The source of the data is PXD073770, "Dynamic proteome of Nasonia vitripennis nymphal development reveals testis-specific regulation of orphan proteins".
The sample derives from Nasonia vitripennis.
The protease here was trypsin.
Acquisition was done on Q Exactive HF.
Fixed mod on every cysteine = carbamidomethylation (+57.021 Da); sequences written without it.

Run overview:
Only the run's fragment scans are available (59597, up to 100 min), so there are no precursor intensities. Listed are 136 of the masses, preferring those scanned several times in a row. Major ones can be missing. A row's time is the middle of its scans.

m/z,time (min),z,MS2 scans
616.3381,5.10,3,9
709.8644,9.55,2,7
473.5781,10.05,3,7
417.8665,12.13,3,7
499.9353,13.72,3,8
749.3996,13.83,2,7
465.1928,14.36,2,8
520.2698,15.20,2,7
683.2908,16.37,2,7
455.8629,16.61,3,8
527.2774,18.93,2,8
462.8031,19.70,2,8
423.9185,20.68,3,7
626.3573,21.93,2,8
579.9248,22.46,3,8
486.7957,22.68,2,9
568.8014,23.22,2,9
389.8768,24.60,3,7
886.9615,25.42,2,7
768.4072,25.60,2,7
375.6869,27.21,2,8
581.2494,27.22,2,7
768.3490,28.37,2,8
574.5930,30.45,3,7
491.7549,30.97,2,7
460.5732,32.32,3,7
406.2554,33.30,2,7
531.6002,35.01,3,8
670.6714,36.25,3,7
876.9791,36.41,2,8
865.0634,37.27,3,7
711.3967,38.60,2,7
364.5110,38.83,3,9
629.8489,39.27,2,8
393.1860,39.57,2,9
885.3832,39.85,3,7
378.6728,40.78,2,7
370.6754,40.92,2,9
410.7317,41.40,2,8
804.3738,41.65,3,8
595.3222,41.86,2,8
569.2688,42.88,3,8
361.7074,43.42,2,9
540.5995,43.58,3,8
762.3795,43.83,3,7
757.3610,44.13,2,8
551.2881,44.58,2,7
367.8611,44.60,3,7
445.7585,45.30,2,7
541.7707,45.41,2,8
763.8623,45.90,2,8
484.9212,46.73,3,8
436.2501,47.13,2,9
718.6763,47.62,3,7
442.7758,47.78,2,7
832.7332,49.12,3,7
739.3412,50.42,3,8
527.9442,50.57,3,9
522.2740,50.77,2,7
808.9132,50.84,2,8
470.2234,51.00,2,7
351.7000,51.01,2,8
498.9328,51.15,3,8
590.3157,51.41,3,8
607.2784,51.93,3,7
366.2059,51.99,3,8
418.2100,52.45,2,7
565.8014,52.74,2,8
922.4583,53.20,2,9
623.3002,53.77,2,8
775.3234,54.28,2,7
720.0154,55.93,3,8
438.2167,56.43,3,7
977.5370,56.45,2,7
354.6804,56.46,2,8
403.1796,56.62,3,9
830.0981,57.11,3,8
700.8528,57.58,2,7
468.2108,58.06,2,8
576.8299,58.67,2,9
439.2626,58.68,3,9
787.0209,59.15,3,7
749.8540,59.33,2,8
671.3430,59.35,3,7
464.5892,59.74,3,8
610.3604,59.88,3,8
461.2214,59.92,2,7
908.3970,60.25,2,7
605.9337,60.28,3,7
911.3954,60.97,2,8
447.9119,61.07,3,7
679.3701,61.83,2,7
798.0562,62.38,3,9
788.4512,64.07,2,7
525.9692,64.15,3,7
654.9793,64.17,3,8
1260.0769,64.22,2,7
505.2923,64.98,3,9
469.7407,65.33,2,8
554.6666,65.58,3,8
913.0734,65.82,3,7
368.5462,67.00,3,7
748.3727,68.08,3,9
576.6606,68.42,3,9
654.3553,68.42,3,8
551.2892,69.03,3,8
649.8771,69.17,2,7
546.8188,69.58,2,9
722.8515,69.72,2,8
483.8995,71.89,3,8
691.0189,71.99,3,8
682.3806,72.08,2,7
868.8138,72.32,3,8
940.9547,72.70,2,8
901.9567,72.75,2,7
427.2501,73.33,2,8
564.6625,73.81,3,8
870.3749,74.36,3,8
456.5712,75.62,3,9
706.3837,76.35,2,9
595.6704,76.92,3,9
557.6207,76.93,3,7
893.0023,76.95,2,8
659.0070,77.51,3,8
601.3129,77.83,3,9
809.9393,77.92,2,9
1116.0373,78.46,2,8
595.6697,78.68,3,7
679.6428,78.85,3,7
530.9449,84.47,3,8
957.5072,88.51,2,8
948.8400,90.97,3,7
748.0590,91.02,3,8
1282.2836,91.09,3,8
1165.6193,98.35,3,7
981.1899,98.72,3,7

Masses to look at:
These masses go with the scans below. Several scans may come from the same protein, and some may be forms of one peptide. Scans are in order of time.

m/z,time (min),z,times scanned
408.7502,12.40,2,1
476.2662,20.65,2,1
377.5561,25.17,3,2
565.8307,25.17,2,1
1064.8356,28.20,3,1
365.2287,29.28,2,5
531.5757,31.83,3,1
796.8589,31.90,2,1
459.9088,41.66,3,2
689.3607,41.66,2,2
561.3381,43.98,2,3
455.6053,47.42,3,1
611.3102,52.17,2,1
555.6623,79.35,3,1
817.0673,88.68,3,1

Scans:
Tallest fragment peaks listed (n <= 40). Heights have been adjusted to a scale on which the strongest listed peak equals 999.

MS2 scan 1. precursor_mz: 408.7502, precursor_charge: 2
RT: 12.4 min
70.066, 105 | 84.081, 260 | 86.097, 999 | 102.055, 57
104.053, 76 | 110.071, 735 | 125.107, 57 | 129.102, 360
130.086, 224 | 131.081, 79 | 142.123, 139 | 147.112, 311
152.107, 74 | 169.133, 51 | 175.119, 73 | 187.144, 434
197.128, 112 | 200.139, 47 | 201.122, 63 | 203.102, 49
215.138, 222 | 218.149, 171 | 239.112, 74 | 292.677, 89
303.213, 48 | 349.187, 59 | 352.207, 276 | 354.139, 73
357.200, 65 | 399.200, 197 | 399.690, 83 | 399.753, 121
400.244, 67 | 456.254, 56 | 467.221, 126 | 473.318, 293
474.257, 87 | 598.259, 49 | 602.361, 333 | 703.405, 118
Suggested sequence: LTEGLRK (prob. 99%)
Source protein: Catalase (A0A7M7QCG1)
Ion assignments: 84.081 imm K-NH3 | 86.097 imm L/I | 102.055 imm E | 129.102 y1-H2O | 130.086 y1-NH3 | 147.112 y1 | 187.144 a2 | 197.128 b2-H2O | 215.138 b2 | 292.677 y5-H2O++ | 303.213 y2 | 352.207 y6++ | 456.254 int. EGLR | 473.318 y4 | 602.361 y5 | 703.405 y6

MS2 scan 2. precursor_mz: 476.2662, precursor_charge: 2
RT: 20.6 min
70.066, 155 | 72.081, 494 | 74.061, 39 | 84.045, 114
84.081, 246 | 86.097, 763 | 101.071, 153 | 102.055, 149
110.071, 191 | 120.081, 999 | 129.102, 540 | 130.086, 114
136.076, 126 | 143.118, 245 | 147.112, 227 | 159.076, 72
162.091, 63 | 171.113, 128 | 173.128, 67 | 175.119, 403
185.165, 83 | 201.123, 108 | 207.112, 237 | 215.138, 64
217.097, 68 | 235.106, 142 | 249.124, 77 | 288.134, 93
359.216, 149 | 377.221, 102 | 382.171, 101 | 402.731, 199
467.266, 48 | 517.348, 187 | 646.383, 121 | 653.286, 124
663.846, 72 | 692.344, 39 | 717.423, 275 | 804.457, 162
Suggested sequence: FSAETIKR (prob. 99%)
Source protein: C2H2-type domain-containing protein (A0A7M7GCM4)
Ion assignments: 74.061 imm T | 84.045 imm E-H2O | 84.081 imm K-NH3 | 86.097 imm L/I | 102.055 imm E | 120.081 imm F | 159.076 int. SA | 175.119 y1 | 207.112 a2 | 215.138 int. TI | 217.097 b2-H2O | 235.106 b2 | 288.134 b3-H2O | 359.216 y6++ | 402.731 y7++ | 467.266 p-H2O++ | 517.348 y4 | 646.383 y5 | 717.423 y6 | 804.457 y7

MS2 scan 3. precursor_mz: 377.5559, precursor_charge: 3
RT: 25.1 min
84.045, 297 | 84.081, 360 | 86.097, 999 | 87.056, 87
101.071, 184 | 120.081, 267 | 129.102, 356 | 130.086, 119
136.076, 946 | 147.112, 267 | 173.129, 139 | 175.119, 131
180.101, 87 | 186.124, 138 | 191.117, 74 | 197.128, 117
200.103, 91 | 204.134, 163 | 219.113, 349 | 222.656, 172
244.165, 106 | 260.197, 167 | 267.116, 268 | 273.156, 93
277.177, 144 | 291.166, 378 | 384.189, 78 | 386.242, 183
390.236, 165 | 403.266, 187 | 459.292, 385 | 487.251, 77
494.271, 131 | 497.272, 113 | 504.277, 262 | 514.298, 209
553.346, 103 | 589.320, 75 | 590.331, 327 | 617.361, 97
Suggested sequence: KSGLQINVSGK (prob. 99%)
Source protein: Catalase (A0A7M7QCG1)
Ion assignments: 84.045 imm Q-NH3 | 84.081 imm K-NH3 | 86.097 imm L/I | 87.056 imm N | 101.071 imm Q | 129.102 y1-H2O | 130.086 y1-NH3 | 147.112 y1 | 186.124 y2-H2O | 204.134 y2 | 273.156 b3 | 291.166 y3 | 386.242 b4 | 390.236 y4 | 487.251 y5-NH3 | 497.272 b5-NH3 | 504.277 y5 | 514.298 b5 | 617.361 y6

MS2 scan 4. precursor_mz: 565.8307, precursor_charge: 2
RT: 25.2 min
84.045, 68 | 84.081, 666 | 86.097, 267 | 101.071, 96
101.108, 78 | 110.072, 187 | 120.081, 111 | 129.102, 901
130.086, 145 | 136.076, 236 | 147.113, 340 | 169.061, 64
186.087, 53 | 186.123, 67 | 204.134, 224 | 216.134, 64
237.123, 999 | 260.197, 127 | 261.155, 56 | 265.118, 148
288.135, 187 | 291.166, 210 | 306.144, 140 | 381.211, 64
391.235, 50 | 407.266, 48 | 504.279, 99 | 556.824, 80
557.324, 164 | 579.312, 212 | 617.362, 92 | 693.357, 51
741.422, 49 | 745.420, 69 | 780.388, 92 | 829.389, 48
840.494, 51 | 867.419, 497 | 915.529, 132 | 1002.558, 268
Same neutral mass as scan 3, at another charge and at about the same time. Recurring here: scan 3's y1, y2, y3, y5 and y6.
Suggested sequence: KSGLQINVSGK (prob. 99%)
Source protein: Catalase (A0A7M7QCG1)
Ion assignments: 84.045 imm Q-NH3 | 84.081 imm K-NH3 | 86.097 imm L/I | 101.071 imm Q | 101.108 a1 | 129.102 y1-H2O | 130.086 y1-NH3 | 147.113 y1 | 186.123 y2-H2O | 204.134 y2 | 216.134 b2 | 291.166 y3 | 504.279 y5 | 556.824 p-H2O++ | 617.362 y6 | 741.422 b7 | 745.420 y7 | 840.494 b8 | 915.529 y9 | 1002.558 y10
Likely interfering peptide: TYSSNPTFSK/2 at m/z 566.27, with 265.118 b2 | 381.211 y3 | 579.312 y5 | 693.357 y6 | 780.388 y7 | 867.419 y8

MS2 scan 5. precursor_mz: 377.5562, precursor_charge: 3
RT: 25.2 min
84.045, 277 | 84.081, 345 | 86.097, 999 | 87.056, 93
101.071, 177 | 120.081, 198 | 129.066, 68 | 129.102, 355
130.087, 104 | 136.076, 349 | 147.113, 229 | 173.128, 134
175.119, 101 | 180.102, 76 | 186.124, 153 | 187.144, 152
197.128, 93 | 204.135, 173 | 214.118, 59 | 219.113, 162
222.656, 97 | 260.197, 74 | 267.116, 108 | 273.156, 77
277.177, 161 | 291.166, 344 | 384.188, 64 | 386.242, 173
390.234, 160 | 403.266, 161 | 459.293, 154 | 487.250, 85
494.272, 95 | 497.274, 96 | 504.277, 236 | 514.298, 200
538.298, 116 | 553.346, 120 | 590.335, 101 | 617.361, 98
The same neutral mass as scan 4, at another charge and at about the same time. Shared peaks include that scan's y1, y2, y3, y5 and y6.
Suggested sequence: KSGLQINVSGK (prob. 99%)
Source protein: Catalase (A0A7M7QCG1)
Ion assignments: 84.045 imm Q-NH3 | 84.081 imm K-NH3 | 86.097 imm L/I | 87.056 imm N | 101.071 imm Q | 129.102 y1-H2O | 130.087 y1-NH3 | 147.113 y1 | 186.124 y2-H2O | 204.135 y2 | 214.118 int. NV | 273.156 b3 | 291.166 y3 | 386.242 b4 | 390.234 y4 | 487.250 y5-NH3 | 497.274 b5-NH3 | 504.277 y5 | 514.298 b5 | 617.361 y6

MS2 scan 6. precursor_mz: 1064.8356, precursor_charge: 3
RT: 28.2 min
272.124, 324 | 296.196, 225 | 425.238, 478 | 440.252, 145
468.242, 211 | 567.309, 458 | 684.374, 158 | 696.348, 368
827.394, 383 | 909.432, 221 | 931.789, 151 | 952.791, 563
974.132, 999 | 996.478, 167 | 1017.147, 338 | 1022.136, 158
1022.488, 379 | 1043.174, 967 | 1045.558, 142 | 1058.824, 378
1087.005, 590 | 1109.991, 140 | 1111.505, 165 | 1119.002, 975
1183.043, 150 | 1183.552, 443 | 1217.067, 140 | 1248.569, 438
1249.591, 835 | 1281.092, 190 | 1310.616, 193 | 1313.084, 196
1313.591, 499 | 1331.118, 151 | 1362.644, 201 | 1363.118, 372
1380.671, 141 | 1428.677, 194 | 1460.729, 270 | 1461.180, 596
Suggested sequence: unassigned

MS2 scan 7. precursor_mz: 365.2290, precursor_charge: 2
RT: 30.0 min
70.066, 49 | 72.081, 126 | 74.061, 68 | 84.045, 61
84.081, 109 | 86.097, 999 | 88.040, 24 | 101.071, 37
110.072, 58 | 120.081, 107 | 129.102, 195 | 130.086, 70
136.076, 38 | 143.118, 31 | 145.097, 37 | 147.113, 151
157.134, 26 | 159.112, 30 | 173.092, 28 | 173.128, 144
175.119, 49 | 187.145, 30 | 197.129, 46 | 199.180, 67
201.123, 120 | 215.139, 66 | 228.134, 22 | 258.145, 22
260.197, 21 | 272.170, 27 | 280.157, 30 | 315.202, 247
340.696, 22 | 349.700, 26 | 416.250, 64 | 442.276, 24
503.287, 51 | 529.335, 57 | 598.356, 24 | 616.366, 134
Suggested sequence: LSLTPAK (prob. 99%)
Source protein: Delta-1-pyrroline-5-carboxylate synthase (100120123, A0A7M7J0B5)
Ion assignments: 70.066 imm P | 74.061 imm T | 84.081 imm K-NH3 | 86.097 imm L/I | 129.102 y1-H2O | 130.086 y1-NH3 | 147.113 y1 | 173.128 a2 | 187.145 int. LT-CO | 197.129 int. LT-H2O | 201.123 b2 | 215.139 int. LT | 315.202 y3 | 416.250 y4 | 529.335 y5 | 598.356 y6-H2O | 616.366 y6

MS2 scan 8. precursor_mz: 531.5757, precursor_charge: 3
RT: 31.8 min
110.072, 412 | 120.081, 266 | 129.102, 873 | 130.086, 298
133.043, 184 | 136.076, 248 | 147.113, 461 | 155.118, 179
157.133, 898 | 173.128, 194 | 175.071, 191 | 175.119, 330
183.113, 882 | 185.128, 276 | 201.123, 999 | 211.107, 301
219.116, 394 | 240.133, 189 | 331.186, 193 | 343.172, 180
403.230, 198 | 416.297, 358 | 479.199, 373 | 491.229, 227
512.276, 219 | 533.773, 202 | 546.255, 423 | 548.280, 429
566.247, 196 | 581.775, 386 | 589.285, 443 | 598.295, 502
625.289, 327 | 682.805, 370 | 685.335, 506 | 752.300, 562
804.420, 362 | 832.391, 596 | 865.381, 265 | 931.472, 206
Suggested sequence: EVDSACVFHNASTR (prob. 99%)
Source protein: Delta-1-pyrroline-5-carboxylate synthase (100120123, A0A7M7J0B5)
Ion assignments: 110.072 imm H | 120.081 imm F | 133.043 imm C(cam) | 175.119 y1 | 201.123 a2 | 211.107 b2-H2O | 343.172 y6++ | 546.255 y9++ | 548.280 y5 | 581.775 y10++ | 625.289 y11++ | 682.805 y12++ | 685.335 y6 | 931.472 y8

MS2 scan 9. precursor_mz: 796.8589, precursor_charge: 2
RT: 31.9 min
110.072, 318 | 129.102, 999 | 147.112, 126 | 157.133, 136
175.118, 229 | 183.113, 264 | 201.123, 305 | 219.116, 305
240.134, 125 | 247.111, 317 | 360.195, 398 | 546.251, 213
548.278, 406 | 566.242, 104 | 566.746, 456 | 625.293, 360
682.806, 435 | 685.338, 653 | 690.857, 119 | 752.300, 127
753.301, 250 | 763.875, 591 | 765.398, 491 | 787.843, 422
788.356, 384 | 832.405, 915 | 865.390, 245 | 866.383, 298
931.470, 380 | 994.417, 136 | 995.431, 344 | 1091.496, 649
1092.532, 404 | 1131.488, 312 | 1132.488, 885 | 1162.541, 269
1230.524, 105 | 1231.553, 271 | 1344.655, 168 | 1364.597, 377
Same neutral mass as scan 8, in a different charge state and at about the same time. The peaks in common include scan 8's y1, y5, y6, y8, y9++, y11++ and y12++.
Suggested sequence: EVDSACVFHNASTR (prob. 99%)
Source protein: Delta-1-pyrroline-5-carboxylate synthase (100120123, A0A7M7J0B5)
Ion assignments: 110.072 imm H | 175.118 y1 | 201.123 a2 | 546.251 y9++ | 548.278 y5 | 625.293 y11++ | 682.806 y12++ | 685.338 y6 | 787.843 p-H2O++ | 788.356 p-NH3++ | 832.405 y7 | 931.470 y8 | 1091.496 y9 | 1162.541 y10 | 1230.524 b11 | 1231.553 y11-H2O | 1364.597 y12

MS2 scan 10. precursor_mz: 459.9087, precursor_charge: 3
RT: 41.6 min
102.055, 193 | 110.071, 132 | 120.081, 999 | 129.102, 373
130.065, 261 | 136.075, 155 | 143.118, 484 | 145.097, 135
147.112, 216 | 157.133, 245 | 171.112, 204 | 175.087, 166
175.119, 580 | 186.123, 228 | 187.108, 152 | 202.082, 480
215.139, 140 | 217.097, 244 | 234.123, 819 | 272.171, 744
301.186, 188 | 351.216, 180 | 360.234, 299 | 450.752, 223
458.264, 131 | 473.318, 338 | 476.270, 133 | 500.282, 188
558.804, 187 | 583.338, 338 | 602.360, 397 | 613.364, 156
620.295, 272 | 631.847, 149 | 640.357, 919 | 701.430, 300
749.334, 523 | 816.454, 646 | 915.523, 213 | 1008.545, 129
Suggested sequence: NFSNVDVELGKR (prob. 99%)
Source protein: Catalase (A0A7M7QCG1)
Ion assignments: 102.055 imm E | 120.081 imm F | 175.119 y1 | 234.123 a2 | 351.216 y6++ | 360.234 y3 | 458.264 y8++ | 473.318 y4 | 558.804 y10++ | 602.360 y5 | 701.430 y6 | 816.454 y7 | 915.523 y8

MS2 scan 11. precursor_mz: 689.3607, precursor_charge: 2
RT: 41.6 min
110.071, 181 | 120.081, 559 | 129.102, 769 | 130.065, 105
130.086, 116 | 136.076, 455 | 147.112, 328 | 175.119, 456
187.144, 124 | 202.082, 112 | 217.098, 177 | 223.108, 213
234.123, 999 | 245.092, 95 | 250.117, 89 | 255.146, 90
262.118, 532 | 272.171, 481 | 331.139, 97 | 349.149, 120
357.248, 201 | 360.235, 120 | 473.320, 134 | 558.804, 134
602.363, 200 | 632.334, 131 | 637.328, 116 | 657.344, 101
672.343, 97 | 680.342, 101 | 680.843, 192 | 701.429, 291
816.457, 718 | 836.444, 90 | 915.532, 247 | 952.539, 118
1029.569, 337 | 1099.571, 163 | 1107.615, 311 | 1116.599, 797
The same neutral mass as scan 10, at another charge and at about the same time. Shared peaks include scan 10's y1, y3, y4, y5, y6, y7, y8 and y10++.
Suggested sequence: NFSNVDVELGKR (prob. 99%)
Source protein: Catalase (A0A7M7QCG1)
Ion assignments: 120.081 imm F | 175.119 y1 | 202.082 int. SN | 234.123 a2 | 245.092 b2-NH3 | 262.118 b2 | 331.139 b3-H2O | 349.149 b3 | 360.235 y3 | 473.320 y4 | 558.804 y10++ | 602.363 y5 | 632.334 y11++ | 680.843 p-NH3++ | 701.429 y6 | 816.457 y7 | 915.532 y8 | 1029.569 y9 | 1099.571 y10-NH3 | 1116.599 y10

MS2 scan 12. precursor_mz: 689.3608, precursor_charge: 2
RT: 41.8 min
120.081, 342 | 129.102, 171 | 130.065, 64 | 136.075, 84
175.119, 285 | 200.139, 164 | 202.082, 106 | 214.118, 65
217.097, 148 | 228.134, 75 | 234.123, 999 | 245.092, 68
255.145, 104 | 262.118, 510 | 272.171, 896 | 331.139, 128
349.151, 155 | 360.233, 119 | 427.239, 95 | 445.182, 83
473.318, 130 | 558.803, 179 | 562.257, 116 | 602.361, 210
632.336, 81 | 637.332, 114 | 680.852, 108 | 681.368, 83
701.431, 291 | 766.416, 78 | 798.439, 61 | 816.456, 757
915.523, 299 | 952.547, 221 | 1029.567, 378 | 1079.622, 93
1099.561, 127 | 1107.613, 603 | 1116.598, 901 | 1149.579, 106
The same precursor as scan 11 and at about the same time. The peaks in common include scan 11's y5, y6, y7, y8, y9, y10, y10++ and y11++.
Suggested sequence: NFSNVDVELGKR (prob. 99%)
Source protein: Catalase (A0A7M7QCG1)
Ion assignments: 120.081 imm F | 175.119 y1 | 202.082 int. SN | 234.123 a2 | 245.092 b2-NH3 | 262.118 b2 | 331.139 b3-H2O | 349.151 b3 | 360.233 y3 | 445.182 b4-H2O | 473.318 y4 | 558.803 y10++ | 562.257 b5 | 602.361 y5 | 632.336 y11++ | 701.431 y6 | 798.439 y7-H2O | 816.456 y7 | 915.523 y8 | 1029.567 y9 | 1116.598 y10
Likely interfering peptide: VNGRPLELVEPR/2 at m/z 689.89, with 214.118 b2 | 272.171 y2 | 427.239 b4 | 766.416 b7 | 952.547 y8 | 1107.613 b10

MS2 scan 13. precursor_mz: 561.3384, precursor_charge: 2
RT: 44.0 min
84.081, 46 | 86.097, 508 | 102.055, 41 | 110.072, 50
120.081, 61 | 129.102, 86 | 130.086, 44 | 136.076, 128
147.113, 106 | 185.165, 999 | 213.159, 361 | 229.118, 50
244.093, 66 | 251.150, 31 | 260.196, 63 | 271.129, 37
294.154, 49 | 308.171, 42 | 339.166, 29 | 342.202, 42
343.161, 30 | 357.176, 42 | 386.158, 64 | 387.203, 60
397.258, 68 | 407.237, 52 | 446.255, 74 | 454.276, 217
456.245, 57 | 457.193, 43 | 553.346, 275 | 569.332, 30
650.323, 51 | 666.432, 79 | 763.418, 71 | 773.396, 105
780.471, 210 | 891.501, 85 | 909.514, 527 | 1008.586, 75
Suggested sequence: LVENIVGHLK (prob. 99%)
Source protein: Catalase (A0A7M7QCG1)
Ion assignments: 84.081 imm K-NH3 | 86.097 imm L/I | 102.055 imm E | 110.072 imm H | 129.102 y1-H2O | 130.086 y1-NH3 | 147.113 y1 | 185.165 a2 | 213.159 b2 | 229.118 int. VE | 244.093 int. EN | 251.150 int. HL | 260.196 y2 | 294.154 int. VGH | 308.171 int. GHL | 339.166 int. ENI-H2O | 342.202 b3 | 343.161 int. VEN | 357.176 int. ENI | 397.258 y3 | 407.237 int. IVGH | 446.255 y8-H2O++ | 454.276 y4 | 456.245 b4 | 553.346 y5 | 569.332 b5 | 666.432 y6 | 780.471 y7 | 891.501 y8-H2O | 909.514 y8 | 1008.586 y9

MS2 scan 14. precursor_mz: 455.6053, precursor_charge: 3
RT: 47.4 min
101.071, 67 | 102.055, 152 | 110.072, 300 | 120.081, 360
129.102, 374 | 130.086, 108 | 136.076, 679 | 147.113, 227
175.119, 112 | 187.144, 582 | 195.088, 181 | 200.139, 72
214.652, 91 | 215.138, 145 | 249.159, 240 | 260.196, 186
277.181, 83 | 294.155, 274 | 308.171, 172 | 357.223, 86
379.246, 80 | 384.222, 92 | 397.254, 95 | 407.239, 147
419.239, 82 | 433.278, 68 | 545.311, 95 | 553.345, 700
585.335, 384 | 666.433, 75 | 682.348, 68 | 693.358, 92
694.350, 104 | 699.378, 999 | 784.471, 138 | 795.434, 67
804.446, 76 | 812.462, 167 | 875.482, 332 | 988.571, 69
Compared with scan 13, the neutral mass is about 243.13 Da heavier. The peaks in common include that scan's y1, y2, y3, y5 and y6. Moved by the same mass: scan 13's b3 to 585.335 (b5 here), b4 to 699.378 (b6 here), b5 to 812.462 (b7 here).
Suggested sequence: SRLVENIVGHLK (prob. 99%)
Source protein: Catalase (A0A7M7QCG1)
Ion assignments: 102.055 imm E | 110.072 imm H | 129.102 y1-H2O | 130.086 y1-NH3 | 147.113 y1 | 195.088 int. GH | 260.196 y2 | 294.155 int. VGH | 308.171 int. GHL | 357.223 b3 | 379.246 y3-H2O | 384.222 int. NIVG | 397.254 y3 | 407.239 int. IVGH | 553.345 y5 | 585.335 b5 | 666.433 y6 | 682.348 b6-NH3 | 699.378 b6 | 784.471 a7 | 795.434 b7-NH3 | 812.462 b7

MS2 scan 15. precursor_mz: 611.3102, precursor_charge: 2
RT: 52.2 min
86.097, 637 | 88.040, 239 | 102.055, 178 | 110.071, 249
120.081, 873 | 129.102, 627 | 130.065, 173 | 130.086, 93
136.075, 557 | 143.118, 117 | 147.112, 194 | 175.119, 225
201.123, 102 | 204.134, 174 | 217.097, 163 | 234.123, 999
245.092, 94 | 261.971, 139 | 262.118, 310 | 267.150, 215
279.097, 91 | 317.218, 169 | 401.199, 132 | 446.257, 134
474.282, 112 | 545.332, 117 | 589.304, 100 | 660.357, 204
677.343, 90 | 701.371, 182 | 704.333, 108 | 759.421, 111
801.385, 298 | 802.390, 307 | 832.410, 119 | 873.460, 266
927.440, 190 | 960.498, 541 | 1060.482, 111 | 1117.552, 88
Against scan 10, this peptide measures about 156.10 Da lighter. Shifted by that mass: that scan's y3 to 204.134 (y2 here), y4 to 317.218 (y3 here), y5 to 446.257 (y4 here), y6 to 545.332 (y5 here), y7 to 660.357 (y6 here).
Suggested sequence: NFSNVDVELGK (prob. 99%)
Source protein: Catalase (A0A7M7QCG1)
Ion assignments: 86.097 imm L/I | 88.040 imm D | 102.055 imm E | 120.081 imm F | 129.102 y1-H2O | 130.086 y1-NH3 | 147.112 y1 | 204.134 y2 | 234.123 a2 | 245.092 b2-NH3 | 262.118 b2 | 317.218 y3 | 446.257 y4 | 545.332 y5 | 660.357 y6 | 759.421 y7 | 873.460 y8 | 960.498 y9
Likely interfering peptide: IKNGEQVEEPDDWLR/3 at m/z 609.97, with 175.119 y1 | 474.282 y3 | 589.304 y4 | 704.333 y5 | 801.385 y6

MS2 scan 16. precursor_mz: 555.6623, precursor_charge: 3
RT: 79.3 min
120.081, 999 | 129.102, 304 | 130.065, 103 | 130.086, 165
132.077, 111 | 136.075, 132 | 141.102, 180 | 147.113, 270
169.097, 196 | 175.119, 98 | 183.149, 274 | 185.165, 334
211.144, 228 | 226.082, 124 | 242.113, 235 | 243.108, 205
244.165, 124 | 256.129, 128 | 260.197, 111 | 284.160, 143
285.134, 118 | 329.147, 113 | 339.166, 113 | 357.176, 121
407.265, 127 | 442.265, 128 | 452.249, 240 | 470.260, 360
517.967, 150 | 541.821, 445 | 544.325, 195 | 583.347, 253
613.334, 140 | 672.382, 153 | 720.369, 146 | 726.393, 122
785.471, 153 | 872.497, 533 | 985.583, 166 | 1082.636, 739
Suggested sequence: LPASTLPLSLQHFLK (prob. 99%)
Source protein: C2H2-type domain-containing protein (A0A7M7GCM4)
Ion assignments: 120.081 imm F | 129.102 y1-H2O | 130.086 y1-NH3 | 141.102 int. PA-CO | 147.113 y1 | 169.097 int. PA | 183.149 a2 | 211.144 b2 | 256.129 int. PAS | 260.197 y2 | 285.134 int. HF | 357.176 int. PAST | 407.265 y3 | 442.265 a5 | 452.249 b5-H2O | 470.260 b5 | 517.967 y14+++ | 541.821 y9++ | 544.325 y4 | 583.347 b6 | 672.382 y5 | 785.471 y6 | 872.497 y7 | 985.583 y8 | 1082.636 y9

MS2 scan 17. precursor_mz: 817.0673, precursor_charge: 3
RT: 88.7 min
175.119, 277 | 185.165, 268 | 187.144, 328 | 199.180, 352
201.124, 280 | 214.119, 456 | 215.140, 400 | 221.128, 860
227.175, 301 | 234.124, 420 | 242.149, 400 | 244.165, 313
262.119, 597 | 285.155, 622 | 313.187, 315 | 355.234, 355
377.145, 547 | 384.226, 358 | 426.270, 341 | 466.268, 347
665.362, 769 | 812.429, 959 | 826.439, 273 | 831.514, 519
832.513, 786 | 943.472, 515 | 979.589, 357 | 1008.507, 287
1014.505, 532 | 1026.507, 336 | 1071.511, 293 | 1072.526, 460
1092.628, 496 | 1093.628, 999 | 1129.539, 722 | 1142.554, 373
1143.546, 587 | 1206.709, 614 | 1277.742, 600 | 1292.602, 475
Suggested sequence: AAAAVGQSGLMSLYDAMFAQYGVK (prob. 90%)
Source protein: Delta-1-pyrroline-5-carboxylate synthase (100120123, A0A7M7J0B5)
Ion assignments: 214.119 b3 | 242.149 int. AAV | 285.155 b4 | 313.187 int. AAAV | 384.226 b5 | 466.268 y4 | 665.362 y6 | 812.429 y7 | 826.439 b10 | 943.472 y8 | 1014.505 y9 | 1026.507 b12-H2O | 1129.539 y10 | 1292.602 y11

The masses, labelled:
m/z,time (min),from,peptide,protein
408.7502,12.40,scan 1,LTEGLRK,Catalase (A0A7M7QCG1)
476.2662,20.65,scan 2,FSAETIKR,C2H2-type domain-containing protein (A0A7M7GCM4)
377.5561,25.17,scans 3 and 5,KSGLQINVSGK,Catalase (A0A7M7QCG1)
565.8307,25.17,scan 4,KSGLQINVSGK,Catalase (A0A7M7QCG1)
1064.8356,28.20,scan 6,unknown,-
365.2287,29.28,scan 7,LSLTPAK,Delta-1-pyrroline-5-carboxylate synthase (A0A7M7J0B5)
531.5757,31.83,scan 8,EVDSACVFHNASTR,Delta-1-pyrroline-5-carboxylate synthase (A0A7M7J0B5)
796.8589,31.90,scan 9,EVDSACVFHNASTR,Delta-1-pyrroline-5-carboxylate synthase (A0A7M7J0B5)
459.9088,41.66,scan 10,NFSNVDVELGKR,Catalase (A0A7M7QCG1)
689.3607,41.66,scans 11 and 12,NFSNVDVELGKR,Catalase (A0A7M7QCG1)
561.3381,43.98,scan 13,LVENIVGHLK,Catalase (A0A7M7QCG1)
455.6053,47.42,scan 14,SRLVENIVGHLK,Catalase (A0A7M7QCG1)
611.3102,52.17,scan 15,NFSNVDVELGK,Catalase (A0A7M7QCG1)
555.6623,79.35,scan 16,LPASTLPLSLQHFLK,C2H2-type domain-containing protein (A0A7M7GCM4)
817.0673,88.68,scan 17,AAAAVGQSGLMSLYDAMFAQYGVK,Delta-1-pyrroline-5-carboxylate synthase (A0A7M7J0B5)

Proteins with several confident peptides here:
- Scans 1, 3, 4, 5, 10, 11, 12, 13, 14 and 15: 6 peptides of Catalase (A0A7M7QCG1). These scans cover residues 559-570 and 583-611 of its 615 residues.
- Scans 2 and 16: 2 peptides of C2H2-type domain-containing protein (A0A7M7GCM4). These scans cover residues 265-287 of its 631 residues.
- Scans 7, 8, 9 and 17: 3 peptides of Delta-1-pyrroline-5-carboxylate synthase (100120123, A0A7M7J0B5). These scans cover residues 153-176, 419-425 and 706-719 of its 786 residues.